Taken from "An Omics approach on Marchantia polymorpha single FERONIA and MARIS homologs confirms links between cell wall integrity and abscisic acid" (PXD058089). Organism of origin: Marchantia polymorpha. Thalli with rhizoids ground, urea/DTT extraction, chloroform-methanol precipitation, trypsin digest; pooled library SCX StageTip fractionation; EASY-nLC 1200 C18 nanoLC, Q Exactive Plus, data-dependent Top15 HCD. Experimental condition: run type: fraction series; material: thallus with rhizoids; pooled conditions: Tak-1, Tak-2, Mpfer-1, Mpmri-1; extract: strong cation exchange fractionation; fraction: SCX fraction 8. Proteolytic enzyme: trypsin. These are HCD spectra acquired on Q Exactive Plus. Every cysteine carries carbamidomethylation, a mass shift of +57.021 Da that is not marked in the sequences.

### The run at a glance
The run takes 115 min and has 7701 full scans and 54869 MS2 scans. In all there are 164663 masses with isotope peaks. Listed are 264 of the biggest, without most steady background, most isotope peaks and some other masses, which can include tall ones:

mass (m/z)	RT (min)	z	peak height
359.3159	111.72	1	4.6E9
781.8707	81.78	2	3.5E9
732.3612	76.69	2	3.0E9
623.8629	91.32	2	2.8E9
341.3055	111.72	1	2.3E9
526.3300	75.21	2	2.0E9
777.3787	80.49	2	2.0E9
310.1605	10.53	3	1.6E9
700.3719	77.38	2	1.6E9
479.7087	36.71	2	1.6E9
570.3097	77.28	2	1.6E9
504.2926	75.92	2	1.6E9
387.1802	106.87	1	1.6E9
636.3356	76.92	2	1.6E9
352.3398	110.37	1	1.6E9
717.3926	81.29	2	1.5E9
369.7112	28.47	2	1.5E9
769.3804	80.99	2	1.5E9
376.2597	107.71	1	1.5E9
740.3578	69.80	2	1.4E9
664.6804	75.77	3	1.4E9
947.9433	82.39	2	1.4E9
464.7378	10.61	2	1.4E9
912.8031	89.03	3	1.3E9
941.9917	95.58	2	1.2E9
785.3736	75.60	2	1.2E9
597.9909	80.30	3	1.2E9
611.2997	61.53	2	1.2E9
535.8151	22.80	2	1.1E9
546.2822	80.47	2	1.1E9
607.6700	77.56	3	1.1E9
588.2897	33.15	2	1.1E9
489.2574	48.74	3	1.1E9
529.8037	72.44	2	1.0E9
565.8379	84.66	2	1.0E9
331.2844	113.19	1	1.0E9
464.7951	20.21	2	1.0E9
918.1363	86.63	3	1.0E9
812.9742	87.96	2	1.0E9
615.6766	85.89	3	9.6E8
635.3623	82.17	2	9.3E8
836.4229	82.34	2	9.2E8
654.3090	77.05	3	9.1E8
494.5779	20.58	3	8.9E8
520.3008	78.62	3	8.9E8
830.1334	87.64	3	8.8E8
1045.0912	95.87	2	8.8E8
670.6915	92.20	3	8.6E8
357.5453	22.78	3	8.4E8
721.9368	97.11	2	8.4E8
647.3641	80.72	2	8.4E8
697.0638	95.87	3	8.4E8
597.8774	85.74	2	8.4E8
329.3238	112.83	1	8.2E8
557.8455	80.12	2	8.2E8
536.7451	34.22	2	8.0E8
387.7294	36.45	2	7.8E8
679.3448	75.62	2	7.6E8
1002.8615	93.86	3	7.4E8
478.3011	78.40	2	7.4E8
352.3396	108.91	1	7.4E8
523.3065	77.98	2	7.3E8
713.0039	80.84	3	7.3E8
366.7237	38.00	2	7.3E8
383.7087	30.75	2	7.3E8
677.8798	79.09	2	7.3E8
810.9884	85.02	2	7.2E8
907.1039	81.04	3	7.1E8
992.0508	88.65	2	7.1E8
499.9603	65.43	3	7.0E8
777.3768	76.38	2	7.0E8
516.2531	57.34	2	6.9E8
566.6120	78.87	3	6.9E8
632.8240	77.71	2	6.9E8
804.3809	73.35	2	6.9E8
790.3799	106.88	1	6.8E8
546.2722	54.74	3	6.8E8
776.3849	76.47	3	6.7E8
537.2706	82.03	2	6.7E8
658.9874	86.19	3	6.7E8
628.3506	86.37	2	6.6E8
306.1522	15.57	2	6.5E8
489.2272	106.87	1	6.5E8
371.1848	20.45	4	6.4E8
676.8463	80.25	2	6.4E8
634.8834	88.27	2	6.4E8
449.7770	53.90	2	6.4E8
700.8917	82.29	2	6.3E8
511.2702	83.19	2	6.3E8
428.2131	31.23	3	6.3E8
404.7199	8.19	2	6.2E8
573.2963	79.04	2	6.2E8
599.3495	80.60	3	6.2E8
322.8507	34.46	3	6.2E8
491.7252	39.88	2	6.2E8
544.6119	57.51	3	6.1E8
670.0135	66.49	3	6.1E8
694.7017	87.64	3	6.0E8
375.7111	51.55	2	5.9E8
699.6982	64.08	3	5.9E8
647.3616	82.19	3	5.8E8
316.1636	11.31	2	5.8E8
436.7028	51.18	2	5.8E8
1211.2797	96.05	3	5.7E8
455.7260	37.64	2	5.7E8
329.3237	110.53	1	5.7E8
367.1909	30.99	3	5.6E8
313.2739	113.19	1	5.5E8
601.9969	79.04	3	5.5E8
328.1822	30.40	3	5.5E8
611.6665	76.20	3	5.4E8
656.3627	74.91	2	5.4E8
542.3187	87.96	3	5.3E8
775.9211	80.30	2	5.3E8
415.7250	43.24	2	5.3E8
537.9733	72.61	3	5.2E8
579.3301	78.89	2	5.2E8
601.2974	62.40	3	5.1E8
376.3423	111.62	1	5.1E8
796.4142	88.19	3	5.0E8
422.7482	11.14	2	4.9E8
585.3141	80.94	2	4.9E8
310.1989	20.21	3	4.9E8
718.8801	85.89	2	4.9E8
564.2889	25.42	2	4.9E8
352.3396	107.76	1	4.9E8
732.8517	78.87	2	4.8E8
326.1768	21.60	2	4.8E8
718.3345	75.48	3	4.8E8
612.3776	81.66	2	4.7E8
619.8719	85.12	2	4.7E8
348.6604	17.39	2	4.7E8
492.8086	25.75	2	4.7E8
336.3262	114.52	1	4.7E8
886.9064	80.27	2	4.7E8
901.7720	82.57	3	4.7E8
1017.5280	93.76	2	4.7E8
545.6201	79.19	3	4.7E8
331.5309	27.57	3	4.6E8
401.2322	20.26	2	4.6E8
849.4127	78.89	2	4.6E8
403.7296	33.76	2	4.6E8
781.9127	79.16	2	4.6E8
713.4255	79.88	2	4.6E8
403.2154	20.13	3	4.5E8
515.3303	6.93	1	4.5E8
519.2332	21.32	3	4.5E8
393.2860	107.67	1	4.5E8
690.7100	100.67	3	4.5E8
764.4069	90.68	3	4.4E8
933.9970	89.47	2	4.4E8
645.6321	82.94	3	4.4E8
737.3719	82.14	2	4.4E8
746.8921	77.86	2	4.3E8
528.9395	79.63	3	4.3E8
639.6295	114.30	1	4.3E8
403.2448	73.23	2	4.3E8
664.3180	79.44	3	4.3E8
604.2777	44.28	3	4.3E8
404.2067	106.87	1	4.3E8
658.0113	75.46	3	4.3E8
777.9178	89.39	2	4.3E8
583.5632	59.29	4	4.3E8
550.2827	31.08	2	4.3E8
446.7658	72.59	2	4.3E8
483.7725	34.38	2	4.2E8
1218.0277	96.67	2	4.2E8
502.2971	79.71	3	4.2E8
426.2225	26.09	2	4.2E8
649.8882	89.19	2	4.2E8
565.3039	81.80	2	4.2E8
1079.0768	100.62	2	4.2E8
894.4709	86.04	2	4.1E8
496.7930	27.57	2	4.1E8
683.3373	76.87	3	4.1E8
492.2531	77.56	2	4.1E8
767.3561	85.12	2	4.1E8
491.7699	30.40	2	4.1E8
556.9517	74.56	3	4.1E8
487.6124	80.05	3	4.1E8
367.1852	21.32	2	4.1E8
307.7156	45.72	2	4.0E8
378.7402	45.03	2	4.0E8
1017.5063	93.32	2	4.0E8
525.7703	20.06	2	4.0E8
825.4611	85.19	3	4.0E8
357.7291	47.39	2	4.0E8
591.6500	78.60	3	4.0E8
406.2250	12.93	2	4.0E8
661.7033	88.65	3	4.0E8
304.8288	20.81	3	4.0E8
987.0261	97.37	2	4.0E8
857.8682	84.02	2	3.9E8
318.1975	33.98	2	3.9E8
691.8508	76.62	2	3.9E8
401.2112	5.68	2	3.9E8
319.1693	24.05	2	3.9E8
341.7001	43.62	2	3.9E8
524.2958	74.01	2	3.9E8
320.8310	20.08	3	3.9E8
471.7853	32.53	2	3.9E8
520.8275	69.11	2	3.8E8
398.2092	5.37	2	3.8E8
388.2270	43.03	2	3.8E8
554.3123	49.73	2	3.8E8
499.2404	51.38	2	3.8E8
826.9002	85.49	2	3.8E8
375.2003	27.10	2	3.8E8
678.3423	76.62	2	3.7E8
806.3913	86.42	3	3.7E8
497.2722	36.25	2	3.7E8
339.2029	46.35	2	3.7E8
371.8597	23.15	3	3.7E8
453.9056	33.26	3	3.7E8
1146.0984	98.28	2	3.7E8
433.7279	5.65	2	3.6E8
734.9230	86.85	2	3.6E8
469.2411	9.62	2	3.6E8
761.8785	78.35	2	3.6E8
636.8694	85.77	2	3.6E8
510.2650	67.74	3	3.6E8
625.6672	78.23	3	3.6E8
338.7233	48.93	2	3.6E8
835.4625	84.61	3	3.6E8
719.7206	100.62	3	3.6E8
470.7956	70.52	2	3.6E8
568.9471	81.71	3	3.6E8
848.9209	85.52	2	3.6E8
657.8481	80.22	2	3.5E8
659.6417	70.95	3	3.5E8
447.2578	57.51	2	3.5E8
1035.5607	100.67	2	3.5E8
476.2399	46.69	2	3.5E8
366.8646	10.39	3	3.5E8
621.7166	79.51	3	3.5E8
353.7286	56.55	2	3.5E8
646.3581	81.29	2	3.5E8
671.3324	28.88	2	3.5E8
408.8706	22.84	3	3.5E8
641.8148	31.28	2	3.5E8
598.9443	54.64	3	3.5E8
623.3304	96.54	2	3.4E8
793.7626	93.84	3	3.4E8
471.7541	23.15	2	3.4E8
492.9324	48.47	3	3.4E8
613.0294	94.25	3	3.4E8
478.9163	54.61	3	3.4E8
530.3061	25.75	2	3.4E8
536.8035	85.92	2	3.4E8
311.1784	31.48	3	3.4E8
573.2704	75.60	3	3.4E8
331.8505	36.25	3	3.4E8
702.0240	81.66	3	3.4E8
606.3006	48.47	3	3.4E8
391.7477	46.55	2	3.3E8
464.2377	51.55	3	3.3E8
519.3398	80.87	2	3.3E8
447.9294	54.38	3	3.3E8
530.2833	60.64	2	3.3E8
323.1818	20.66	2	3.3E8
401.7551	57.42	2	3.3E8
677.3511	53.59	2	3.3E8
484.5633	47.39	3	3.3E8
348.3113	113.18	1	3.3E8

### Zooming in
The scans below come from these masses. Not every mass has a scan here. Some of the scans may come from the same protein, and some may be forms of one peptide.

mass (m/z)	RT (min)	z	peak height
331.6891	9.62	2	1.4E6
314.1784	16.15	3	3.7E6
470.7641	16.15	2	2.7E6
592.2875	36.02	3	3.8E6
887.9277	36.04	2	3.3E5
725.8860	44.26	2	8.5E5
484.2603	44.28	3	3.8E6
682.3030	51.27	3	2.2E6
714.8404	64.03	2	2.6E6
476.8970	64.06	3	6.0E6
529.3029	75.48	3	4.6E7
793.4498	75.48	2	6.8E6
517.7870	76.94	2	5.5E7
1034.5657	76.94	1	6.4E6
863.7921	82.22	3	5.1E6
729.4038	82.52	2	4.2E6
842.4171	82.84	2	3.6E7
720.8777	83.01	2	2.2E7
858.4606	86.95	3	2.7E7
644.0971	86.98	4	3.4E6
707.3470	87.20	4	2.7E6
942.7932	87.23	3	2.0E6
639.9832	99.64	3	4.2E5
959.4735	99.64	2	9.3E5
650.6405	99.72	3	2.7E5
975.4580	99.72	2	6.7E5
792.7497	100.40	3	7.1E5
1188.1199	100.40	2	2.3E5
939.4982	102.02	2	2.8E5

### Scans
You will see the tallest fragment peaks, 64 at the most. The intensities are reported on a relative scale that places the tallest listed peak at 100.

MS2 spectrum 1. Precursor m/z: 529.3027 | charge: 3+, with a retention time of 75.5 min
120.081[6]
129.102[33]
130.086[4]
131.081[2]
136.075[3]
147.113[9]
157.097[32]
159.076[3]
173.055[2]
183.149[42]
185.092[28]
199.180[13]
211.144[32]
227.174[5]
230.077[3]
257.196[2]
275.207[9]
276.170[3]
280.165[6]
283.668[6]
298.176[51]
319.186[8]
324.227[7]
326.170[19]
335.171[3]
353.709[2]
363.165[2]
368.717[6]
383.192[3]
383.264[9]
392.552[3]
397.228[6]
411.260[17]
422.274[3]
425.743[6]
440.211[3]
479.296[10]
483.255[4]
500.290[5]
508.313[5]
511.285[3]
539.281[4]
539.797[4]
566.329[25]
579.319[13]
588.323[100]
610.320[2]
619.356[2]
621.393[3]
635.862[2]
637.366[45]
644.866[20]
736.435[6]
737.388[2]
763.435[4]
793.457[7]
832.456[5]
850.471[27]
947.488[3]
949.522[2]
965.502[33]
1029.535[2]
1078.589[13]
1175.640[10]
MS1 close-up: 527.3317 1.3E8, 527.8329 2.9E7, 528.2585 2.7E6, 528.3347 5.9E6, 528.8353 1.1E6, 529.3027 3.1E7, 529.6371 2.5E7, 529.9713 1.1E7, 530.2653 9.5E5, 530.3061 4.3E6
Peptide call: SPIIPLDGGVASGFKK
Estimated confidence: 0.99
Source protein: Gelsolin-like domain-containing protein (Mp_7g09750, A0AAF6BXV9)
Marked peaks: {"120.081": "Imm-F", "129.102": "y1-H2O", "130.086": "y1-NH3", "131.081": "int AS-CO", "147.113": "y1", "157.097": "a2", "159.076": "int AS", "173.055": "int DG", "183.149": "int PI-CO", "185.092": "b2", "199.180": "int II-CO", "211.144": "int PI", "227.174": "int II", "230.077": "int DGG", "257.196": "y2-H2O", "275.207": "y2", "276.170": "int FK", "280.165": "b3-H2O", "283.668": "y5++", "298.176": "b3", "319.186": "y6++", "324.227": "int PII", "326.170": "int PLD", "363.165": "int ASGF", "368.717": "y7++", "383.192": "int PLDG", "383.264": "a4", "397.228": "y8++", "411.260": "b4", "422.274": "y3", "425.743": "y9++", "440.211": "int PLDGG", "479.296": "y4", "483.255": "y10++", "500.290": "y15+++", "508.313": "b5", "539.281": "int PLDGGV", "539.797": "y11++", "566.329": "y5", "579.319": "y12-H2O++", "588.323": "y12++", "619.356": "y6-H2O", "621.393": "b6", "635.862": "y13-H2O++", "637.366": "y6", "644.866": "y13++", "832.456": "b9-H2O", "850.471": "b9", "947.488": "y10-H2O", "965.502": "y10", "1078.589": "y11", "1175.640": "y12"}

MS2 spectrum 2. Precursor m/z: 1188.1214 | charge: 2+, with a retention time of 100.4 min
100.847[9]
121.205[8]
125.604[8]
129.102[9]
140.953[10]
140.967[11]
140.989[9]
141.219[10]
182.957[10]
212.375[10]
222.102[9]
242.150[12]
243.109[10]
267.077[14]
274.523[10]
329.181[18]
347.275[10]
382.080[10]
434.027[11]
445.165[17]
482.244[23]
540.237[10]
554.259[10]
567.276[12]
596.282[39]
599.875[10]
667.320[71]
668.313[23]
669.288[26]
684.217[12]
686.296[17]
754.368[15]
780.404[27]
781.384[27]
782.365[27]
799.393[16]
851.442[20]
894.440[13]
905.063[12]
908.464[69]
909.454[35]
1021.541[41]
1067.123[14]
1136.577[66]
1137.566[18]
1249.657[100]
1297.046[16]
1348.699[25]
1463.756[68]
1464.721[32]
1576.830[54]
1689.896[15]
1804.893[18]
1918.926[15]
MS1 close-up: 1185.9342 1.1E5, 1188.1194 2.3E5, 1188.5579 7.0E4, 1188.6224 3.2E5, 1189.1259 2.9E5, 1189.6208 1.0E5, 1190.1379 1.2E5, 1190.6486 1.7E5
Peptide call: AGLSQNDLLDVLDLGAIANGMFK
Estimated confidence: 0.99
Source protein: 6-phosphogluconate dehydrogenase NADP-binding domain-containing protein (AXG93_2175s1280, A0A176W809)
Marked peaks: {"129.102": "y1-H2O", "242.150": "b3", "243.109": "int QN", "329.181": "b4", "445.165": "int SQND", "482.244": "y4", "554.259": "b6-NH3", "596.282": "y5", "667.320": "y6", "669.288": "b7-NH3", "780.404": "y7", "781.384": "b8-H2O", "782.365": "b8-NH3", "799.393": "b8", "851.442": "y8", "908.464": "y9", "1021.541": "y10", "1136.577": "y11", "1249.657": "y12", "1463.756": "y14", "1576.830": "y15", "1689.896": "y16"}

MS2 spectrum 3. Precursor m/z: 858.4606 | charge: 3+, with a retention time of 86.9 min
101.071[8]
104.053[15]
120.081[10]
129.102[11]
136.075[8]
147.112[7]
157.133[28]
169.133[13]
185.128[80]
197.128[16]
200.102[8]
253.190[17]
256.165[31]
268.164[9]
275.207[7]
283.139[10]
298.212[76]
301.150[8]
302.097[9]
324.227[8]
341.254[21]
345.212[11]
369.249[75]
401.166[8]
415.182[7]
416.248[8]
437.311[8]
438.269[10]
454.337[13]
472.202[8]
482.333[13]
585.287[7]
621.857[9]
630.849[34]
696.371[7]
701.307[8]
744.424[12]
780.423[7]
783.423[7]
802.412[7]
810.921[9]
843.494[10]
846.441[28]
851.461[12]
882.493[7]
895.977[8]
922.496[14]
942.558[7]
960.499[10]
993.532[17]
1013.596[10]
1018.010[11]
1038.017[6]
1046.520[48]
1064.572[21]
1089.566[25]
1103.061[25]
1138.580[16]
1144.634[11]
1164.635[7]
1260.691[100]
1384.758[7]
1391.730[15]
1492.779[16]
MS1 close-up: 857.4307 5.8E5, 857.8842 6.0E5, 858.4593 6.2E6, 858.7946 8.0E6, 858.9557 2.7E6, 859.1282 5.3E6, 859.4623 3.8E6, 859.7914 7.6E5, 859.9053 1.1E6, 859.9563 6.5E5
Peptide call: LALALGDEVAQTMPVAAAANEVYKK
Estimated confidence: 0.99
Source protein: 6-phosphogluconate dehydrogenase NADP-binding domain-containing protein (AXG93_2175s1280, A0A176W809)
Marked peaks: {"101.071": "Imm-Q", "104.053": "Imm-M", "129.102": "y1-H2O", "136.075": "Imm-Y", "147.112": "y1", "157.133": "a2", "169.133": "int PV-CO", "185.128": "b2", "197.128": "int PV", "200.102": "int AQ", "256.165": "int ALA", "268.164": "int PVA", "275.207": "y2", "283.139": "int AQT-H2O", "298.212": "b3", "301.150": "int AQT", "302.097": "int GDE", "341.254": "a4", "369.249": "b4", "401.166": "int GDEV", "415.182": "int LGDE", "438.269": "y3", "454.337": "a5", "482.333": "b5", "630.849": "y12++", "696.371": "y13++", "780.423": "y6", "783.423": "b8", "802.412": "y15-NH3++", "810.921": "y15++", "846.441": "y16++", "851.461": "y7", "882.493": "b9", "895.977": "y17++", "922.496": "y8", "960.499": "y18++", "993.532": "y9", "1018.010": "y19++", "1046.520": "y20++", "1064.572": "y10", "1103.061": "y21++", "1138.580": "y22++", "1260.691": "y12", "1391.730": "y13", "1492.779": "y14"}

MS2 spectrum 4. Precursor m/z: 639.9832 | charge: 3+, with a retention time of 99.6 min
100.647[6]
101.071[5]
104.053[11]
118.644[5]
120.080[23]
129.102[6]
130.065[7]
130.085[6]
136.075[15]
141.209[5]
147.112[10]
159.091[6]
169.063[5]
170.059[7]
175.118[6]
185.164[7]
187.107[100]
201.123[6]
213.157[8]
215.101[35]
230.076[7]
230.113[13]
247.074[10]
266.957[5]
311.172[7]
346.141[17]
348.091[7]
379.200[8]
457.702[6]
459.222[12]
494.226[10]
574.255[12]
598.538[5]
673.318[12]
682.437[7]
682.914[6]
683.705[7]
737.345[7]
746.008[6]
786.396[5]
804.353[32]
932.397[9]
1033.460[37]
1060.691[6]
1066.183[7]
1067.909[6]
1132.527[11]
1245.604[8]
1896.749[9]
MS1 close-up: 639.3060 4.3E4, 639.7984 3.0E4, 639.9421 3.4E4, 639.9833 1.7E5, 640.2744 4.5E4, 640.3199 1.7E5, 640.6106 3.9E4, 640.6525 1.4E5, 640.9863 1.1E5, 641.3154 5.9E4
Peptide call: DVLDMVLVTQYFDTMK
Estimated confidence: 0.99
Source protein: Band 7 domain-containing protein (AXG93_2931s1000, A0A176VVM3)
Marked peaks: {"101.071": "Imm-Q", "104.053": "Imm-M", "120.080": "Imm-F", "129.102": "y1-H2O", "130.085": "y1-NH3", "136.075": "Imm-Y", "147.112": "y1", "185.164": "int VL-CO", "187.107": "a2", "201.123": "int VT", "213.157": "int VL", "215.101": "b2", "230.113": "int TQ", "247.074": "int DM", "346.141": "int DMV", "379.200": "y3", "457.702": "y7-H2O++", "459.222": "int VLDM", "494.226": "y4", "574.255": "b5", "673.318": "b6", "786.396": "b7", "804.353": "y6", "1033.460": "y8", "1132.527": "y9", "1245.604": "y10"}

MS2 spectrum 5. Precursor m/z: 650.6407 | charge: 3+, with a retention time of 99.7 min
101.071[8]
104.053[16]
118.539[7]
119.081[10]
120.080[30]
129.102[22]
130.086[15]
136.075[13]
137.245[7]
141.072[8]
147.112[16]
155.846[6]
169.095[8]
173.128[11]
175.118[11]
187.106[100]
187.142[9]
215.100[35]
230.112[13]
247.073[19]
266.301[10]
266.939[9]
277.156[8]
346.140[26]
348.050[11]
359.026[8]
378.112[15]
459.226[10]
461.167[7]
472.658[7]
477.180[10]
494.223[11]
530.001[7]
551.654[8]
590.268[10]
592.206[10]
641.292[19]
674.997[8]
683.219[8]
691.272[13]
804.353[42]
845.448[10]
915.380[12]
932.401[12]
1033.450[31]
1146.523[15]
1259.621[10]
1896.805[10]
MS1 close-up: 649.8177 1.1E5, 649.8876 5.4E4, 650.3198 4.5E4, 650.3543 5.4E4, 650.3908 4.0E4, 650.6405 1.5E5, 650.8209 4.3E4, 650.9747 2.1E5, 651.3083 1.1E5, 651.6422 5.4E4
Peptide call: DVMDMVLITQYFDTMK
Estimated confidence: 0.99
Source protein: a variant or close relative of Band 7 domain-containing protein (AXG93_2931s1000, A0A176VVM3)
Marked peaks: {"101.071": "Imm-Q", "104.053": "Imm-M", "120.080": "Imm-F", "129.102": "y1-H2O", "130.086": "y1-NH3", "136.075": "Imm-Y", "147.112": "y1", "187.106": "a2", "215.100": "b2", "230.112": "int TQ", "247.073": "int MD", "346.140": "b3", "378.112": "int MDM", "459.226": "int DMVL", "461.167": "b4", "477.180": "int VMDM", "494.223": "y4", "592.206": "b5", "641.292": "y5", "691.272": "b6", "804.353": "b7", "915.380": "y7-NH3", "932.401": "y7", "1033.450": "y8", "1146.523": "b10", "1259.621": "y10"}

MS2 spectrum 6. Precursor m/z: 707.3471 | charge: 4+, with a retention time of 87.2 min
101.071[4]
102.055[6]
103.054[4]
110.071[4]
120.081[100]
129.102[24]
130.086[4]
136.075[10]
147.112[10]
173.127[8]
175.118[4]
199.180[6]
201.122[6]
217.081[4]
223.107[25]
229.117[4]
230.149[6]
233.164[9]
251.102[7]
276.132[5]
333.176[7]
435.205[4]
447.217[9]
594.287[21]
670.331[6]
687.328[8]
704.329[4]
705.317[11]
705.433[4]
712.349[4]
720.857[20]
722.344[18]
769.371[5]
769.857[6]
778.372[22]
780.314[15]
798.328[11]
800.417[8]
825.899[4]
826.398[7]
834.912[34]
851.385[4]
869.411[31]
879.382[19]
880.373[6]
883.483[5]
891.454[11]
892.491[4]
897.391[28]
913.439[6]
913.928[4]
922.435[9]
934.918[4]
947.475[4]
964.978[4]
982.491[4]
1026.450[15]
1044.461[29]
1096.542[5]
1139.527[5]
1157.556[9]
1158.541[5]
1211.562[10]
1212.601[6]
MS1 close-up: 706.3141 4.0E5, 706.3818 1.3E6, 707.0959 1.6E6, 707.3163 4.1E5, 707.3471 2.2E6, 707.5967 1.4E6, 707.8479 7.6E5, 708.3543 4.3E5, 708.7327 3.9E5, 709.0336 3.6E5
Peptide call: ESLTHDDVFILDTKDNIFQFNGEK at M+1
Estimated confidence: 0.99
Source protein: Gelsolin-like domain-containing protein (Mp_7g09750, A0AAF6BXV9)
Marked peaks: {"101.071": "Imm-Q", "102.055": "a1", "110.071": "Imm-H", "120.081": "Imm-F", "129.102": "y1-H2O", "130.086": "y1-NH3", "147.112": "y1", "173.127": "int SL-CO", "201.122": "int SL", "217.081": "b2", "229.117": "int LD", "230.149": "int TK", "276.132": "int FQ", "333.176": "y3", "435.205": "y7++", "447.217": "y4", "594.287": "y5", "670.331": "y11++", "704.329": "y6-H2O", "705.317": "y6-NH3", "712.349": "y12-NH3++", "720.857": "y12++", "722.344": "y6", "769.371": "y13-H2O++", "769.857": "y13-NH3++", "778.372": "y13++", "780.314": "b7-H2O", "798.328": "b7", "825.899": "y14-H2O++", "826.398": "y14-NH3++", "834.912": "y14++", "869.411": "y7", "879.382": "b8-H2O", "891.454": "y15++", "897.391": "b8", "913.439": "b16-H2O++", "913.928": "b16-NH3++", "922.435": "b16++", "964.978": "y16++", "982.491": "y8", "1026.450": "b9-H2O", "1044.461": "b9", "1096.542": "y9", "1139.527": "b10-H2O", "1211.562": "y10"}

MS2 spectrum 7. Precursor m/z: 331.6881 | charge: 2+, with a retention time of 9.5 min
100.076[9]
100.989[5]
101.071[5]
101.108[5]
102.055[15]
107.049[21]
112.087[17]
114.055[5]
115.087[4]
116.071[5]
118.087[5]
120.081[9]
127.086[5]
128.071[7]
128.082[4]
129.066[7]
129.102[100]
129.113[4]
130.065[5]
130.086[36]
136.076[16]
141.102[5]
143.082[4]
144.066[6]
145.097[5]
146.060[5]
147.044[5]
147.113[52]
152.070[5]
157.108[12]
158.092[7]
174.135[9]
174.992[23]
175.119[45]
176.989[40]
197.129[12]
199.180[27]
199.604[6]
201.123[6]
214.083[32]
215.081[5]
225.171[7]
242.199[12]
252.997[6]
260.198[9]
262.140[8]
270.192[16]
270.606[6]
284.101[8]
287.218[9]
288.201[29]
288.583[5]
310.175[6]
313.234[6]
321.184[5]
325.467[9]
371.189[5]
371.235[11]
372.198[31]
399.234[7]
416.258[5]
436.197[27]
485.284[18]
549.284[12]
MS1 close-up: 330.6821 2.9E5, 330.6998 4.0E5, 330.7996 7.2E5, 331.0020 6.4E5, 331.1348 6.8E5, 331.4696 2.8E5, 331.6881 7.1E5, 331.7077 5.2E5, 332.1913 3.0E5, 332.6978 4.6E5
Peptide call: none found

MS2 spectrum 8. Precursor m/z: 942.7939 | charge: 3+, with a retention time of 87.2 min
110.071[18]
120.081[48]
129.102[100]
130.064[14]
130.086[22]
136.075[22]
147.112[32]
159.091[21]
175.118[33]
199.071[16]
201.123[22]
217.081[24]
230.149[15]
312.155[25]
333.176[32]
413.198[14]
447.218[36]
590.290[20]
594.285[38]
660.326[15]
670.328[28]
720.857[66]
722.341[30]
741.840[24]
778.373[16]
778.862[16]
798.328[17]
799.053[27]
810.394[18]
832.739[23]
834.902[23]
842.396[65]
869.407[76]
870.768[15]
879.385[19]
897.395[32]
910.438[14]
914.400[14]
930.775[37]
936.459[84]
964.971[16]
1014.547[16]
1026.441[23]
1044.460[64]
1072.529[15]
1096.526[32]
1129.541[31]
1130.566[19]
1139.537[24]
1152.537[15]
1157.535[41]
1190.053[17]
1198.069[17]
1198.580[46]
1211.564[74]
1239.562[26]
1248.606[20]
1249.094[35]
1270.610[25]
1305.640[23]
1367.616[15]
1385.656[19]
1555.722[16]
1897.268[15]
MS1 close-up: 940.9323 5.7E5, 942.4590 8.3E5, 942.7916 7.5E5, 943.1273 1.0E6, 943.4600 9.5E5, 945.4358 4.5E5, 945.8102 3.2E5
Peptide call: ESLTHDDVFILDTKDNIFQFNGEK at M+1
Estimated confidence: 0.99
Source protein: Gelsolin-like domain-containing protein (Mp_7g09750, A0AAF6BXV9)
Marked peaks: {"110.071": "Imm-H", "120.081": "Imm-F", "129.102": "y1-H2O", "130.086": "y1-NH3", "147.112": "y1", "199.071": "b2-H2O", "201.123": "int SL", "217.081": "b2", "230.149": "int TK", "312.155": "b3-H2O", "333.176": "y3", "413.198": "b4-H2O", "447.218": "y4", "594.285": "y5", "670.328": "y11++", "720.857": "y12++", "722.341": "y6", "778.373": "y13++", "798.328": "b7", "832.739": "y21+++", "834.902": "y14++", "869.407": "y7", "879.385": "b8-H2O", "897.395": "b8", "936.459": "parent-H2O+++", "1026.441": "b9-H2O", "1044.460": "b9", "1096.526": "y9", "1129.541": "y19++", "1139.537": "b10-H2O", "1157.535": "b10", "1198.069": "y20++", "1198.580": "y20++ iso1", "1211.564": "y10", "1248.606": "y21++", "1270.610": "b11", "1385.656": "b12", "1555.722": "y13"}

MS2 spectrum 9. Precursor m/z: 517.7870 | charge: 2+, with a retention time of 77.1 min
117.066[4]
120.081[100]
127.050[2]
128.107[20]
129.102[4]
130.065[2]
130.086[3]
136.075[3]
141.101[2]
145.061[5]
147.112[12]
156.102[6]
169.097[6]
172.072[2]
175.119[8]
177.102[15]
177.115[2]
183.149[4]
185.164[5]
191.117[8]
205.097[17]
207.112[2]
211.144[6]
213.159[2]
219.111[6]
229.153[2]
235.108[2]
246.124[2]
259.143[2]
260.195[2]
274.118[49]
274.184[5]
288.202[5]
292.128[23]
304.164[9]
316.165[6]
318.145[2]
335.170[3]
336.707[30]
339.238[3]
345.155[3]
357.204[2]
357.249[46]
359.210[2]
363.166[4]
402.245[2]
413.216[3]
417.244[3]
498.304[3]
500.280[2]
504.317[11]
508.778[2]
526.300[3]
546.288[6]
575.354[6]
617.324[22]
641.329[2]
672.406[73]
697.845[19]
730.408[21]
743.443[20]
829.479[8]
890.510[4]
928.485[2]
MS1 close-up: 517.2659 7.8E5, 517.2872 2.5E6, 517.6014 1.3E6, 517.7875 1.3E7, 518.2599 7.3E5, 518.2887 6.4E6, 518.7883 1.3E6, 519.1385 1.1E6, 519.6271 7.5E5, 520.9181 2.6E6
Peptide call: GSFAPAFPLK
Estimated confidence: 0.99
Source protein: 6-phosphogluconate dehydrogenase NADP-binding domain-containing protein (AXG93_2175s1280, A0A176W809)
Marked peaks: {"117.066": "a2", "120.081": "Imm-F", "127.050": "b2-H2O", "129.102": "y1-H2O", "130.086": "y1-NH3", "141.101": "int AP-CO", "145.061": "b2", "147.112": "y1", "169.097": "int AP", "183.149": "int PL-CO", "191.117": "int FA-CO", "207.112": "int SF-CO", "211.144": "int PL", "219.111": "int FA", "235.108": "int SF", "260.195": "y2", "274.118": "b3-H2O", "292.128": "b3", "316.165": "int FAP", "335.170": "a4", "336.707": "y6++", "339.238": "y3-H2O", "345.155": "b4-H2O", "357.249": "y3", "363.166": "b4", "413.216": "int PAFP", "504.317": "y4", "508.778": "parent-H2O++", "526.300": "int PAFPL", "575.354": "y5", "672.406": "y6", "743.443": "y7", "890.510": "y8"}
Looks chimeric with: GFVLAEELR (2+), giving y1 175.119, b2 205.097, y2 288.202, b3 304.164, y3 417.244, y4 546.288, b6 617.324, y6 730.408, y7 829.479

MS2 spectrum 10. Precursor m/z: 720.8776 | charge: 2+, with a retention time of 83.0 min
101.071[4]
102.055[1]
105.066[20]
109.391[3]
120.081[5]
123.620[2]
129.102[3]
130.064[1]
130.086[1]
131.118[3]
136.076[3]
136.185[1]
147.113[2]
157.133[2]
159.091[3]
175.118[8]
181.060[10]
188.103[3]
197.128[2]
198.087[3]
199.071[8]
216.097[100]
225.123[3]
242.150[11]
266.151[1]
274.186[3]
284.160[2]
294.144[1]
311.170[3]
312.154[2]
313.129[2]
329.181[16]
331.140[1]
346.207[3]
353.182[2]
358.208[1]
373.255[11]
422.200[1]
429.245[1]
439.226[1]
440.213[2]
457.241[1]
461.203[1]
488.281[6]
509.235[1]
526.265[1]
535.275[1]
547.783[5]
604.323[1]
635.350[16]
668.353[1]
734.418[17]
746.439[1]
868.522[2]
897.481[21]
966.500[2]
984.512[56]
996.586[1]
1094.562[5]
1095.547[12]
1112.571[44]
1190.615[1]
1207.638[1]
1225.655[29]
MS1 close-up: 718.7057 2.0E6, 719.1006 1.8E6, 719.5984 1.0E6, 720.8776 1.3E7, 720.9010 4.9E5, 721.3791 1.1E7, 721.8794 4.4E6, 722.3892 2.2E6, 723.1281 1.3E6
Peptide call: SQIQSYVFDVVR
Estimated confidence: 0.99
Source protein: Band 7 domain-containing protein (AXG93_2931s1000, A0A176VVM3)
Marked peaks: {"101.071": "Imm-Q", "120.081": "Imm-F", "136.076": "Imm-Y", "175.118": "y1", "188.103": "a2", "198.087": "b2-H2O", "199.071": "b2-NH3", "216.097": "b2", "242.150": "int QI", "274.186": "y2", "311.170": "b3-H2O", "312.154": "b3-NH3", "329.181": "b3", "373.255": "y3", "429.245": "a4", "439.226": "b4-H2O", "440.213": "b4-NH3", "457.241": "b4", "488.281": "y4", "526.265": "b5-H2O", "547.783": "y9-H2O++", "604.323": "y10-H2O++", "635.350": "y5", "668.353": "y11-H2O++", "734.418": "y6", "897.481": "y7", "966.500": "y8-H2O", "984.512": "y8", "1094.562": "y9-H2O", "1095.547": "y9-NH3", "1112.571": "y9", "1207.638": "y10-H2O", "1225.655": "y10"}

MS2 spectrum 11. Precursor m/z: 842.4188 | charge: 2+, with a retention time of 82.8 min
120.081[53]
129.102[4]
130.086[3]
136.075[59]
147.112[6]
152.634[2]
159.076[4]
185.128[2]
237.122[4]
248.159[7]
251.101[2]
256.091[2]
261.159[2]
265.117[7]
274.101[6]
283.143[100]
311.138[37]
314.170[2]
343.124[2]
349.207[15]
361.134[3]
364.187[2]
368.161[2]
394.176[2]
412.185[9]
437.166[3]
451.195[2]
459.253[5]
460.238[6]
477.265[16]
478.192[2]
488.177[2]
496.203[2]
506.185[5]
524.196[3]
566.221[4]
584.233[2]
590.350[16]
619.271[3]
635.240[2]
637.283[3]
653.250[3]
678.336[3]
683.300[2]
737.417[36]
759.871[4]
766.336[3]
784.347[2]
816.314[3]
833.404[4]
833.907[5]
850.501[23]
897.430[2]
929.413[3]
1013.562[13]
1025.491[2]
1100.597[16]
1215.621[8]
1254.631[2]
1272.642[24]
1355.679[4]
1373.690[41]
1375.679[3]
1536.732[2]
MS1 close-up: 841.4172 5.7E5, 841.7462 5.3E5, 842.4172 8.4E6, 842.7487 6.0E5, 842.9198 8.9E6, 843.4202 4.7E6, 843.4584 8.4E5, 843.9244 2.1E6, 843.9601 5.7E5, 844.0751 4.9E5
Peptide call: FYTGDSYIFLQTTK
Estimated confidence: 0.99
Source protein: Gelsolin-like domain-containing protein (Mp_7g09750, A0AAF6BXV9)
Marked peaks: {"120.081": "Imm-F", "129.102": "y1-H2O", "130.086": "y1-NH3", "136.075": "Imm-Y", "147.112": "y1", "159.076": "int TG", "237.122": "int YT-CO", "248.159": "y2", "251.101": "int SY", "256.091": "int TGD-H2O", "261.159": "int IF", "265.117": "int YT", "274.101": "int TGD", "283.143": "a2", "311.138": "b2", "349.207": "y3", "361.134": "int TGDS", "364.187": "int SYI", "394.176": "b3-H2O", "412.185": "b3", "437.166": "int YTGD", "451.195": "b4-H2O", "459.253": "y4-H2O", "460.238": "y4-NH3", "477.265": "y4", "566.221": "b5-H2O", "584.233": "b5", "590.350": "y5", "653.250": "b6-H2O", "737.417": "y6", "759.871": "y13-H2O++", "816.314": "b7-H2O", "833.404": "parent-H2O++", "833.907": "parent-NH3++", "850.501": "y7", "1013.562": "y8", "1100.597": "y9", "1215.621": "y10", "1254.631": "y11-H2O", "1272.642": "y11", "1355.679": "y12-H2O", "1373.690": "y12"}

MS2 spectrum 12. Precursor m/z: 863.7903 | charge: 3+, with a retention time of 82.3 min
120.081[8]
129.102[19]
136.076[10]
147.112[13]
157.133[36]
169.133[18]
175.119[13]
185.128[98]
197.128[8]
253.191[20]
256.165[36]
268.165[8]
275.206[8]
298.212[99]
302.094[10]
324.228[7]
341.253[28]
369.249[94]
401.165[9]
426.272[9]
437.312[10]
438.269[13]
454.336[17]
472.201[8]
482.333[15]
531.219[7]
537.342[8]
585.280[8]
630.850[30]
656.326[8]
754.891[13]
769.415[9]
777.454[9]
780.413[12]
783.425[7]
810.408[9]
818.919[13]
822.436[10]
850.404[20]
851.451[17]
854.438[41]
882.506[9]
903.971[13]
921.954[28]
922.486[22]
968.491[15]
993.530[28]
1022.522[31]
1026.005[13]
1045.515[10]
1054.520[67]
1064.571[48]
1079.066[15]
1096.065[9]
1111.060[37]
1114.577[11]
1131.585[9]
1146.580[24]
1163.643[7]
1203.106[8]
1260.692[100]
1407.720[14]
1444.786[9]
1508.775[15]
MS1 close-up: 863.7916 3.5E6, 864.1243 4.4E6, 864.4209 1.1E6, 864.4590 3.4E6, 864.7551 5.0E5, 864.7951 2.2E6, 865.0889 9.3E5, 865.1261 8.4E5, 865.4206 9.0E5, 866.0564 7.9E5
Compared with scan 3, the neutral mass is about 15.99 Da heavier. Shared peaks include scan 3's y2, y3, y7, y8, y9, y10, y12 and y12++. Shifted by that mass, divided by the ion's charge: that scan's y13 to 1407.720, y14 to 1508.775, y15++ to 818.919, y16++ to 854.438, y17++ to 903.971.
Peptide call: LALALGDEVAQTM[Oxidation]PVAAAANEVYKK
Estimated confidence: 0.99
Source protein: 6-phosphogluconate dehydrogenase NADP-binding domain-containing protein (AXG93_2175s1280, A0A176W809)
Marked peaks: {"129.102": "y1-H2O", "136.076": "Imm-Y", "147.112": "y1", "157.133": "a2", "169.133": "int PV-CO", "185.128": "b2", "197.128": "int PV", "256.165": "int ALA", "268.165": "int PVA", "275.206": "y2", "298.212": "b3", "341.253": "a4", "369.249": "b4", "401.165": "int GDEV", "438.269": "y3", "454.336": "a5", "482.333": "b5", "537.342": "y4", "630.850": "y12++", "754.891": "y14++", "783.425": "b8", "810.408": "y15-NH3++", "818.919": "y15++", "822.436": "y16-CH4SO++", "851.451": "y7", "854.438": "y16++", "903.971": "y17++", "922.486": "y8", "968.491": "y18++", "993.530": "y9", "1022.522": "y20-CH4SO++", "1026.005": "y19++", "1045.515": "y20-H2O++", "1054.520": "y20++", "1064.571": "y10", "1079.066": "y21-CH4SO++", "1111.060": "y21++", "1114.577": "y22-CH4SO++", "1146.580": "y22++", "1163.643": "y11", "1203.106": "y23++", "1260.692": "y12", "1407.720": "y13", "1508.775": "y14"}

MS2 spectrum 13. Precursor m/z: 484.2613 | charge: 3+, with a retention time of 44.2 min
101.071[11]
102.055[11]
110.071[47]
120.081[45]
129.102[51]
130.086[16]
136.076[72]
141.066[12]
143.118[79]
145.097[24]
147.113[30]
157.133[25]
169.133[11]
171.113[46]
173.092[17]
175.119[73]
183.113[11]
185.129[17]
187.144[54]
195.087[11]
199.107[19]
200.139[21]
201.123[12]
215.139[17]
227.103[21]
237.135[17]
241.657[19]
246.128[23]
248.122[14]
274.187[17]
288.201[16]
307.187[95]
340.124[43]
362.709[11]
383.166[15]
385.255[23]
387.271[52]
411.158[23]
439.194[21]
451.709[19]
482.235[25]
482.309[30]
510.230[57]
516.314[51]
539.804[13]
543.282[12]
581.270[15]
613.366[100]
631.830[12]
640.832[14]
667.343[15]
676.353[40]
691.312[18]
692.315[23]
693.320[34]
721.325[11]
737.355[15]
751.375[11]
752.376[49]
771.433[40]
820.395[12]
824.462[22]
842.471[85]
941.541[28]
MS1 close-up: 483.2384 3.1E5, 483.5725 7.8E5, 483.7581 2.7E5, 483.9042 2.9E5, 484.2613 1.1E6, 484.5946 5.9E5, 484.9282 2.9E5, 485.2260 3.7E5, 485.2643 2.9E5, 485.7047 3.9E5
Peptide call: VASDHVAGTPEVLR
Estimated confidence: 0.99
Source protein: RanBP2-type domain-containing protein (AXG93_115s1750, A0A176W657)
Marked peaks: {"102.055": "Imm-E", "110.071": "Imm-H", "143.118": "a2", "171.113": "b2", "175.119": "y1", "199.107": "int TP", "227.103": "int PE", "237.135": "int HV", "288.201": "y2", "307.187": "y5++", "340.124": "int SDH", "387.271": "y3", "439.194": "int SDHV", "482.235": "a5", "510.230": "b5", "516.314": "y4", "539.804": "y10++", "613.366": "y5", "631.830": "y12-H2O++", "640.832": "y12++", "667.343": "y13-H2O++", "676.353": "y13++", "737.355": "b8", "771.433": "y7", "820.395": "b9-H2O", "824.462": "y8-H2O", "842.471": "y8", "941.541": "y9"}

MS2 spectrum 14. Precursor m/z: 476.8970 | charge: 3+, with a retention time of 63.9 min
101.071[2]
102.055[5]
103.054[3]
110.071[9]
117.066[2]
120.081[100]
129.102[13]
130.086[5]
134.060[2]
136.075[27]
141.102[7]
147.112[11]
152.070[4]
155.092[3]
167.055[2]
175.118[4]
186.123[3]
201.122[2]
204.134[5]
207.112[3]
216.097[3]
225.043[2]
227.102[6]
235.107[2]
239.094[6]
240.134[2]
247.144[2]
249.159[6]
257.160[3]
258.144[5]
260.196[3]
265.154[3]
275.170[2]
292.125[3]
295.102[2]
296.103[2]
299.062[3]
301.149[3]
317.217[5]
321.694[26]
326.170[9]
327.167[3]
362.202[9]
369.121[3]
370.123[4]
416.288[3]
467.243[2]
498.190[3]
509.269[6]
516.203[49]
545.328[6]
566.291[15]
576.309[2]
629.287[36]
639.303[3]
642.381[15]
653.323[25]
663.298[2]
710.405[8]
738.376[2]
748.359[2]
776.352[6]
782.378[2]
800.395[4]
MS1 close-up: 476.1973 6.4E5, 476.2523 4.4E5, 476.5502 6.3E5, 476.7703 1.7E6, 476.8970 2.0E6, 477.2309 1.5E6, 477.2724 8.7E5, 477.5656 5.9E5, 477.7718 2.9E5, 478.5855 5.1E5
Peptide call: ERDDIFSGFSQK
Estimated confidence: 0.99
Source protein: RanBP2-type domain-containing protein (AXG93_115s1750, A0A176W657)
Marked peaks: {"101.071": "Imm-Q", "102.055": "a1", "120.081": "Imm-F", "129.102": "y1-H2O", "130.086": "y1-NH3", "147.112": "y1", "207.112": "int FS-CO", "216.097": "int SQ", "235.107": "int FS", "257.160": "y2-H2O", "258.144": "y2-NH3", "275.170": "y2", "327.167": "y6++", "362.202": "y3", "498.190": "b4-H2O", "509.269": "y4", "516.203": "b4", "566.291": "y5", "629.287": "b5", "653.323": "y6", "748.359": "a6", "776.352": "b6", "782.378": "y7-H2O", "800.395": "y7"}

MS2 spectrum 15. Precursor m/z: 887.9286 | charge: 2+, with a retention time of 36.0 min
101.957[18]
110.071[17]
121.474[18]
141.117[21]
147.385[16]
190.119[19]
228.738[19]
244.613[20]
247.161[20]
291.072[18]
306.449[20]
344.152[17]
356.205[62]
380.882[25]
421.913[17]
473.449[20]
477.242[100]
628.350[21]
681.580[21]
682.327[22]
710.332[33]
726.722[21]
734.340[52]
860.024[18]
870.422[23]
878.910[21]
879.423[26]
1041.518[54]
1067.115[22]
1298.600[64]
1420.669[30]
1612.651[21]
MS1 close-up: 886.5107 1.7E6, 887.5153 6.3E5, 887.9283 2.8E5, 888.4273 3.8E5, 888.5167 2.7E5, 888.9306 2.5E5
Peptide call: AQRPPGVGYDAADTGSGR
Estimated confidence: 0.60
Other candidates: another sequence or form (confidence 0.40)
Source protein: RanBP2-type domain-containing protein (AXG93_115s1750, A0A176W657), if the peptide is right
Marked peaks: {"356.205": "b3", "477.242": "y5", "710.332": "y15++", "734.340": "y8", "878.910": "parent-H2O++", "879.423": "parent-NH3++", "1041.518": "b10", "1298.600": "b13"}

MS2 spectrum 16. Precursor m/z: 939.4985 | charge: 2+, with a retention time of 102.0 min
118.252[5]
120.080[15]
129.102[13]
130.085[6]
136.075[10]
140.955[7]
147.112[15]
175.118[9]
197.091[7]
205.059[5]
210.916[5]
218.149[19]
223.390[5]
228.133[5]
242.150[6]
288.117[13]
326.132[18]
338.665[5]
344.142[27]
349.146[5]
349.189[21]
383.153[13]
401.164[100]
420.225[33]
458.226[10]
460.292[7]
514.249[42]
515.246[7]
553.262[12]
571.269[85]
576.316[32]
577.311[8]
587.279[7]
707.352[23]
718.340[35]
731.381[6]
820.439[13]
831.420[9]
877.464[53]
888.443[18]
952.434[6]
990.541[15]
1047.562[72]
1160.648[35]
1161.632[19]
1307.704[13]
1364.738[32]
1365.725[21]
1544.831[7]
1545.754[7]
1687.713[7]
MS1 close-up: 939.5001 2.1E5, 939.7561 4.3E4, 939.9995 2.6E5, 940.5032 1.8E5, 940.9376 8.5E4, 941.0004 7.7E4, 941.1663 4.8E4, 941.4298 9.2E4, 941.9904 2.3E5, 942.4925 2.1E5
Peptide call: [Acetyl]-ATEGLGFLGLGIMGVAMAK
Estimated confidence: 0.99
Source protein: 6-phosphogluconate dehydrogenase NADP-binding domain-containing protein (AXG93_2175s1280, A0A176W809)
Marked peaks: {"120.080": "Imm-F", "129.102": "y1-H2O", "130.085": "y1-NH3", "147.112": "y1", "197.091": "b2-H2O", "218.149": "y2", "228.133": "int GLG", "288.117": "int TEG", "326.132": "b3-H2O", "344.142": "b3", "349.189": "y3", "383.153": "b4-H2O", "401.164": "b4", "420.225": "y4", "514.249": "b5", "553.262": "b6-H2O", "571.269": "b6", "576.316": "y6", "707.352": "y7", "718.340": "b7", "820.439": "y8", "831.420": "b8", "877.464": "y9", "888.443": "b9", "990.541": "y10", "1047.562": "y11", "1160.648": "y12", "1307.704": "y13", "1364.738": "y14"}

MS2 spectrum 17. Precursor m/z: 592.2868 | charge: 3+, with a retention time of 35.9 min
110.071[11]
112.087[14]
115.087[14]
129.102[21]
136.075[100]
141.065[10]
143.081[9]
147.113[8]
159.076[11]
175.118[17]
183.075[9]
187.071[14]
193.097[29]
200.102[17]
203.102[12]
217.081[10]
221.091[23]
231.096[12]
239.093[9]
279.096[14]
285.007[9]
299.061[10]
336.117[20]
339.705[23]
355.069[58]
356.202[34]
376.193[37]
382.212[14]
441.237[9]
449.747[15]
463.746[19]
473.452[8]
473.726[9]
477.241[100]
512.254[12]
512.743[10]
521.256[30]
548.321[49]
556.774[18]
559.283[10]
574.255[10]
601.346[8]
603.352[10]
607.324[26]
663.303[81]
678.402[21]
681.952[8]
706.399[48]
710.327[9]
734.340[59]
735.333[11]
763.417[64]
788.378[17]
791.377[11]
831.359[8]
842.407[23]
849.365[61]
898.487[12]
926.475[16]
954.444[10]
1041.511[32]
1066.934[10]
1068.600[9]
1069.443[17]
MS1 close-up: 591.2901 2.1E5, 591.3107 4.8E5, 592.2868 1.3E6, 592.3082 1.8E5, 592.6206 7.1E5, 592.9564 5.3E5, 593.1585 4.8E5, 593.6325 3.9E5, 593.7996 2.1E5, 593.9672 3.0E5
Peptide call: AQRPPGVGYDAADTGSGR
Estimated confidence: 0.99
Source protein: RanBP2-type domain-containing protein (AXG93_115s1750, A0A176W657)
Marked peaks: {"112.087": "Imm-R-NH3", "115.087": "int AA-CO", "136.075": "Imm-Y", "141.065": "int TG-H2O", "143.081": "int AA", "159.076": "int TG", "175.118": "y1", "183.075": "b2-NH3", "187.071": "int DA", "193.097": "int GY-CO", "200.102": "b2", "217.081": "int DT", "221.091": "int GY", "279.096": "int YD", "336.117": "int GYD", "356.202": "b3", "376.193": "y4", "382.212": "b8++", "463.746": "b9++", "477.241": "y5", "512.254": "b10-H2O++", "512.743": "b10-NH3++", "521.256": "b10++", "556.774": "b11++", "574.255": "y6-H2O", "607.324": "b6", "663.303": "y7", "678.402": "a7", "706.399": "b7", "710.327": "y15++", "734.340": "y8", "763.417": "b8", "788.378": "y16++", "831.359": "y9-H2O", "849.365": "y9", "898.487": "a9", "926.475": "b9", "1041.511": "b10", "1069.443": "y11"}

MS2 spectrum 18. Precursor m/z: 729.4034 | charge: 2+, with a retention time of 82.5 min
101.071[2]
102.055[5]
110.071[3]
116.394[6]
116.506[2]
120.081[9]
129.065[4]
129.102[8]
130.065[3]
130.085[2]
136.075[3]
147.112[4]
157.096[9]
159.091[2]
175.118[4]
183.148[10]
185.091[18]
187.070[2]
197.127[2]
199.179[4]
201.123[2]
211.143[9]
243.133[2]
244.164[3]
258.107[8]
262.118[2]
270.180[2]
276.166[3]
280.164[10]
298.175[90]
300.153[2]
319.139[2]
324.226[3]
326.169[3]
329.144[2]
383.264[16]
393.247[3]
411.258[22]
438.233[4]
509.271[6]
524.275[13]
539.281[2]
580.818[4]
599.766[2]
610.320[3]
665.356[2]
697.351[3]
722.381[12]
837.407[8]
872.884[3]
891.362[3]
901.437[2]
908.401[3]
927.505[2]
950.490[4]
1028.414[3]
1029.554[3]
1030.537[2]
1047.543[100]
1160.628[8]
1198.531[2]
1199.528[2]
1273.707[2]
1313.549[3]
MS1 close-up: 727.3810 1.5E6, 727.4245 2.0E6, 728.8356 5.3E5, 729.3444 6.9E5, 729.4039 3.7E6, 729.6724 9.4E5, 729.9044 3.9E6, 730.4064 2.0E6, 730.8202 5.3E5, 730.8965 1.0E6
Relative to scan 1, the neutral mass is about 128.09 Da lighter. Recurring here: scan 1's b2, b3, b4 and y1. Moved by the same mass: scan 1's y5 to 438.233 (y4 here), y6 to 509.271 (y5 here), y10 to 837.407 (y9 here), y11 to 950.490 (y10 here), y12 to 1047.543 (y11 here).
Peptide call: SPIIPLDGGVASGFK
Estimated confidence: 0.99
Source protein: Gelsolin-like domain-containing protein (Mp_7g09750, A0AAF6BXV9)
Marked peaks: {"120.081": "Imm-F", "129.102": "y1-H2O", "130.085": "y1-NH3", "147.112": "y1", "157.096": "a2", "183.148": "int PI-CO", "185.091": "b2", "211.143": "int PI", "270.180": "a3", "280.164": "b3-H2O", "298.175": "b3", "324.226": "int PII", "326.169": "int PLD", "329.144": "int DGGV", "383.264": "a4", "393.247": "b4-H2O", "411.258": "b4", "438.233": "y4", "509.271": "y5", "524.275": "y11++", "539.281": "int PLDGGV", "580.818": "y12++", "665.356": "y7", "722.381": "y8", "837.407": "y9", "950.490": "y10", "1047.543": "y11", "1160.628": "y12", "1273.707": "y13"}
Looks chimeric with: AGELAGFNIDGLHYYCETR (3+), giving b2 129.065, y1 175.118, b3 258.107, y2 276.166, y6 891.362, y7 1028.414, y9 1198.531, y10 1313.549

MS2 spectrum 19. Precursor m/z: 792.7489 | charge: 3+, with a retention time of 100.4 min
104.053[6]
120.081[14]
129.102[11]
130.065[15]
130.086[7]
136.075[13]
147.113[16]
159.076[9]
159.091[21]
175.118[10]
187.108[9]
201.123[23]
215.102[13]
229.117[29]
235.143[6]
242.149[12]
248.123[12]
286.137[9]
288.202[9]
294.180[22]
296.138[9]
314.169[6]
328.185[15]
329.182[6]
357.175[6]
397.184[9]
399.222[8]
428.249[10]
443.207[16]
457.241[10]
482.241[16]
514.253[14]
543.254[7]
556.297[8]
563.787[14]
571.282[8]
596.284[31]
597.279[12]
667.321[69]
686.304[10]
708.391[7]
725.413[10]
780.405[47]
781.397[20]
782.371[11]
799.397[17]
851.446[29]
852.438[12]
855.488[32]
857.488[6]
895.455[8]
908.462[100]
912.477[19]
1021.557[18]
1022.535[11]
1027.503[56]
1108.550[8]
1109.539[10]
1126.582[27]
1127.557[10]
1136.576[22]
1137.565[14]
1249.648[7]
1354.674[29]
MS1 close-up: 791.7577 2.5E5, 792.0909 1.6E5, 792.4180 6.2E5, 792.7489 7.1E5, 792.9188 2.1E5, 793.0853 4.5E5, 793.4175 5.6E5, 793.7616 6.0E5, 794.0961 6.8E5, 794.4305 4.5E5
Peptide call: AGLSQNDLLDVLDLGAIANGMFK at M+1
Estimated confidence: 0.99
Source protein: 6-phosphogluconate dehydrogenase NADP-binding domain-containing protein (AXG93_2175s1280, A0A176W809)
Marked peaks: {"104.053": "Imm-M", "120.081": "Imm-F", "129.102": "y1-H2O", "130.086": "y1-NH3", "147.113": "y1", "187.108": "int DV-CO", "201.123": "int LS", "215.102": "int DV", "229.117": "int DL", "242.149": "b3", "286.137": "int DLG", "294.180": "y2", "328.185": "int LDV", "329.182": "b4", "357.175": "int DLGA", "399.222": "int LDLG", "457.241": "b5", "482.241": "y4", "571.282": "b6", "596.284": "y5", "667.321": "y6", "686.304": "b7", "780.405": "y7", "782.371": "b8-NH3", "799.397": "b8", "851.446": "y8", "895.455": "b9-NH3", "908.462": "y9", "912.477": "b9", "1021.557": "y10", "1027.503": "b10", "1108.550": "b11-H2O", "1109.539": "b11-NH3", "1126.582": "b11", "1136.576": "y11", "1249.648": "y12", "1354.674": "b13"}

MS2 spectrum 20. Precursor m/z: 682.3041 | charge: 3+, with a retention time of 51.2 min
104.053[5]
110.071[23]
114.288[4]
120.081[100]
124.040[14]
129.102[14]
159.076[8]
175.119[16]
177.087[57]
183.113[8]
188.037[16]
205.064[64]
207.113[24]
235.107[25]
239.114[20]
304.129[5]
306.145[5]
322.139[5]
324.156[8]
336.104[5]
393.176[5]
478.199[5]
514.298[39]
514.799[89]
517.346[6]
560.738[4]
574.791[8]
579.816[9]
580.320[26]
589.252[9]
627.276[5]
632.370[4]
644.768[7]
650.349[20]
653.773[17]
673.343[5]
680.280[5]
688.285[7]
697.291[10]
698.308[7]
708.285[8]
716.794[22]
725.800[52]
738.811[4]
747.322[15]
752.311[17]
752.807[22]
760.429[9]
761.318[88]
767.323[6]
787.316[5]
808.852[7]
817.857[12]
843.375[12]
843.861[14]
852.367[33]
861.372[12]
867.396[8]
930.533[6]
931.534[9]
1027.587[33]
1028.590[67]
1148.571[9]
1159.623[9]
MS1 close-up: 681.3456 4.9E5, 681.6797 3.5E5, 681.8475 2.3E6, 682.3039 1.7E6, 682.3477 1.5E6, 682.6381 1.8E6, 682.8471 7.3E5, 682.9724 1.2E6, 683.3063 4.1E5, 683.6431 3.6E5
Peptide call: HTSDSVAGHNNGESGALSFSA
Estimated confidence: 0.99
Source protein: Uncharacterized protein (AXG93_773s1860, A0A176WCI0)
Marked peaks: {"110.071": "Imm-H", "120.081": "Imm-F", "159.076": "y2-H2O", "177.087": "y2", "207.113": "int SF-CO", "235.107": "int SF", "239.114": "b2", "304.129": "int SFS-H2O", "306.145": "y3-H2O", "322.139": "int SFS", "324.156": "y3", "393.176": "y4-H2O", "560.738": "b11++", "589.252": "b12++", "627.276": "b6", "644.768": "b13-H2O++", "653.773": "b13++", "688.285": "b14-H2O++", "697.291": "b14++", "698.308": "b7", "716.794": "b15-H2O++", "725.800": "b15++", "752.311": "b16-H2O++", "752.807": "b16-NH3++", "761.318": "b16++", "808.852": "b17-H2O++", "817.857": "b17++", "852.367": "b18-H2O++", "861.372": "b18++"}
Looks chimeric with: GM[Oxidation]MPGIQDTLKR (2+), giving y1 175.119, b2 205.064, b3 336.104, y4 517.346, y5 632.370, y6 760.429, y8 930.533, y9 1027.587

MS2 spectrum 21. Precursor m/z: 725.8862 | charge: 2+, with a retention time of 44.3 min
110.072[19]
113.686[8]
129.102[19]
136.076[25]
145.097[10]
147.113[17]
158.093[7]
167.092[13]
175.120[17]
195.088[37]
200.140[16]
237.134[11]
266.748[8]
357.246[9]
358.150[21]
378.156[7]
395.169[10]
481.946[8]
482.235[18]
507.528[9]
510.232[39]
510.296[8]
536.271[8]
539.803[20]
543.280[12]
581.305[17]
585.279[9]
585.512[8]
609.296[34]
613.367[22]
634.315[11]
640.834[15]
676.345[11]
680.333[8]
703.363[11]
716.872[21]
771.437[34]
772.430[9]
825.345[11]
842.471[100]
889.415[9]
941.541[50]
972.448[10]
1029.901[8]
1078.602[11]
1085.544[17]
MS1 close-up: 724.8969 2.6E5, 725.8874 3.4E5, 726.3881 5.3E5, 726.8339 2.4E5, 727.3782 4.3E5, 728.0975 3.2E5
The same neutral mass as scan 13, at another charge and at about the same time. The peaks in common include that scan's y1, y5, y7, y8, y9, y10++, y12++ and y13++.
Peptide call: VASDHVAGTPEVLR
Estimated confidence: 0.99
Source protein: RanBP2-type domain-containing protein (AXG93_115s1750, A0A176W657)
Marked peaks: {"110.072": "Imm-H", "158.093": "y1-NH3", "175.120": "y1", "237.134": "int HV", "482.235": "a5", "510.232": "b5", "539.803": "y10++", "581.305": "a6", "609.296": "b6", "613.367": "y5", "640.834": "y12++", "676.345": "y13++", "680.333": "b7", "716.872": "parent-H2O++", "771.437": "y7", "842.471": "y8", "941.541": "y9", "1078.602": "y10"}

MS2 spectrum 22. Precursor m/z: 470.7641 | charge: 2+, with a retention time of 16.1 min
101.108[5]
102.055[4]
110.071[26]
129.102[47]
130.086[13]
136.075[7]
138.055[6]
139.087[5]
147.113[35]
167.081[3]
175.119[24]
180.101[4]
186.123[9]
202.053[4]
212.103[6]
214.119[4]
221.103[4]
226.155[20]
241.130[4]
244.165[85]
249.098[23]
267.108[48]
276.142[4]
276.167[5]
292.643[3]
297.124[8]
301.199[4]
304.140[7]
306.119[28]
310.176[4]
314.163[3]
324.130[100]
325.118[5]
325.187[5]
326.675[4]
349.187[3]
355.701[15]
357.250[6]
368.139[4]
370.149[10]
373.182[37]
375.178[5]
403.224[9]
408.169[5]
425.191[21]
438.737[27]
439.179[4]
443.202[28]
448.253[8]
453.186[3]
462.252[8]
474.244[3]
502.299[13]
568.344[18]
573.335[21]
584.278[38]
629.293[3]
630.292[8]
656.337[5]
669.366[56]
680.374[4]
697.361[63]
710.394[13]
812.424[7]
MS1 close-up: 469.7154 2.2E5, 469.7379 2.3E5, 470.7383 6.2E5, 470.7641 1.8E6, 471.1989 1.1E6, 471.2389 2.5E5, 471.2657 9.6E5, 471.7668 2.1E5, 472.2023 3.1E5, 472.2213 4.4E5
Peptide call: TRDPNLPK
Estimated confidence: 0.95
Source protein: RanBP2-type domain-containing protein (AXG93_115s1750, A0A176W657)
Marked peaks: {"101.108": "Imm-K", "129.102": "y1-H2O", "130.086": "y1-NH3", "147.113": "y1", "226.155": "y2-H2O", "241.130": "b2-NH3", "244.165": "y2", "292.643": "b5++", "325.187": "int PNL", "349.187": "b6++", "357.250": "y3", "373.182": "b3", "462.252": "parent-NH3++", "568.344": "y5", "584.278": "b5", "669.366": "a6", "697.361": "b6"}

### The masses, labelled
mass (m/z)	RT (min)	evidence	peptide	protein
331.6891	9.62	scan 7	unassigned	-
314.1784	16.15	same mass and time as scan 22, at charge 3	TRDPNLPK	RanBP2-type domain-containing protein (A0A176W657)
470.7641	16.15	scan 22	TRDPNLPK	RanBP2-type domain-containing protein (A0A176W657)
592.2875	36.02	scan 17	AQRPPGVGYDAADTGSGR	RanBP2-type domain-containing protein (A0A176W657)
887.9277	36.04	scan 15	AQRPPGVGYDAADTGSGR (uncertain)	RanBP2-type domain-containing protein (A0A176W657), if the peptide is right
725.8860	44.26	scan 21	VASDHVAGTPEVLR	RanBP2-type domain-containing protein (A0A176W657)
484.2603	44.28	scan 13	VASDHVAGTPEVLR	RanBP2-type domain-containing protein (A0A176W657)
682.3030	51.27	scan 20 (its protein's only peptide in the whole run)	HTSDSVAGHNNGESGALSFSA	Uncharacterized protein (A0A176WCI0) (rests on one peptide)
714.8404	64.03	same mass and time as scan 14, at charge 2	ERDDIFSGFSQK	RanBP2-type domain-containing protein (A0A176W657)
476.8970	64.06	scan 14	ERDDIFSGFSQK	RanBP2-type domain-containing protein (A0A176W657)
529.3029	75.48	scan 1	SPIIPLDGGVASGFKK	Gelsolin-like domain-containing protein (A0AAF6BXV9)
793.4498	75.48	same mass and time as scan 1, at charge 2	SPIIPLDGGVASGFKK	Gelsolin-like domain-containing protein (A0AAF6BXV9)
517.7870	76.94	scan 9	GSFAPAFPLK	6-phosphogluconate dehydrogenase NADP-binding domain-containing protein (A0A176W809)
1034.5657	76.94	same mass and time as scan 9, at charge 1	GSFAPAFPLK	6-phosphogluconate dehydrogenase NADP-binding domain-containing protein (A0A176W809)
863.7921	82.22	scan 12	LALALGDEVAQTM[Oxidation]PVAAAANEVYKK	6-phosphogluconate dehydrogenase NADP-binding domain-containing protein (A0A176W809)
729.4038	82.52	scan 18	SPIIPLDGGVASGFK	Gelsolin-like domain-containing protein (A0AAF6BXV9)
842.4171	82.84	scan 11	FYTGDSYIFLQTTK	Gelsolin-like domain-containing protein (A0AAF6BXV9)
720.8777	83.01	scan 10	SQIQSYVFDVVR	Band 7 domain-containing protein (A0A176VVM3)
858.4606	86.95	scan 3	LALALGDEVAQTMPVAAAANEVYKK	6-phosphogluconate dehydrogenase NADP-binding domain-containing protein (A0A176W809)
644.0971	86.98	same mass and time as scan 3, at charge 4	LALALGDEVAQTMPVAAAANEVYKK	6-phosphogluconate dehydrogenase NADP-binding domain-containing protein (A0A176W809)
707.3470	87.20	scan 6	ESLTHDDVFILDTKDNIFQFNGEK at M+1	Gelsolin-like domain-containing protein (A0AAF6BXV9)
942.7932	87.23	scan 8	ESLTHDDVFILDTKDNIFQFNGEK at M+1	Gelsolin-like domain-containing protein (A0AAF6BXV9)
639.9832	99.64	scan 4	DVLDMVLVTQYFDTMK	Band 7 domain-containing protein (A0A176VVM3)
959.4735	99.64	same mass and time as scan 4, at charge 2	DVLDMVLVTQYFDTMK	Band 7 domain-containing protein (A0A176VVM3)
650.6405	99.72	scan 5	DVMDMVLITQYFDTMK	a variant or close relative of Band 7 domain-containing protein (A0A176VVM3)
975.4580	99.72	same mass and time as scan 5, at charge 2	DVMDMVLITQYFDTMK	a variant or close relative of Band 7 domain-containing protein (A0A176VVM3)
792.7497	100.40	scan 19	AGLSQNDLLDVLDLGAIANGMFK at M+1	6-phosphogluconate dehydrogenase NADP-binding domain-containing protein (A0A176W809)
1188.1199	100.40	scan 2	AGLSQNDLLDVLDLGAIANGMFK	6-phosphogluconate dehydrogenase NADP-binding domain-containing protein (A0A176W809)
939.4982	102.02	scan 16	[Acetyl]-ATEGLGFLGLGIMGVAMAK	6-phosphogluconate dehydrogenase NADP-binding domain-containing protein (A0A176W809)

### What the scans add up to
- Scans 1, 6, 8, 11 and 18: 4 peptides of Gelsolin-like domain-containing protein (Mp_7g09750, A0AAF6BXV9). These scans cover residues 39-52, 113-128 and 158-181 of its 343 residues.
- Scans 2, 3, 9, 12, 16 and 19: 4 peptides of 6-phosphogluconate dehydrogenase NADP-binding domain-containing protein (AXG93_2175s1280, A0A176W809). These scans cover residues 2-20, 197-219, 228-237 and 245-269 of its 291 residues.
- Scans 4, 5 and 10: 3 peptides of Band 7 domain-containing protein (AXG93_2931s1000, A0A176VVM3) or of its close relatives.
- Scans 13, 14, 17, 21 and 22: 4 peptides of RanBP2-type domain-containing protein (AXG93_115s1750, A0A176W657). These scans cover residues 327-338, 390-403, 444-451 and 542-559 of its 851 residues. Scan 15 may belong here too.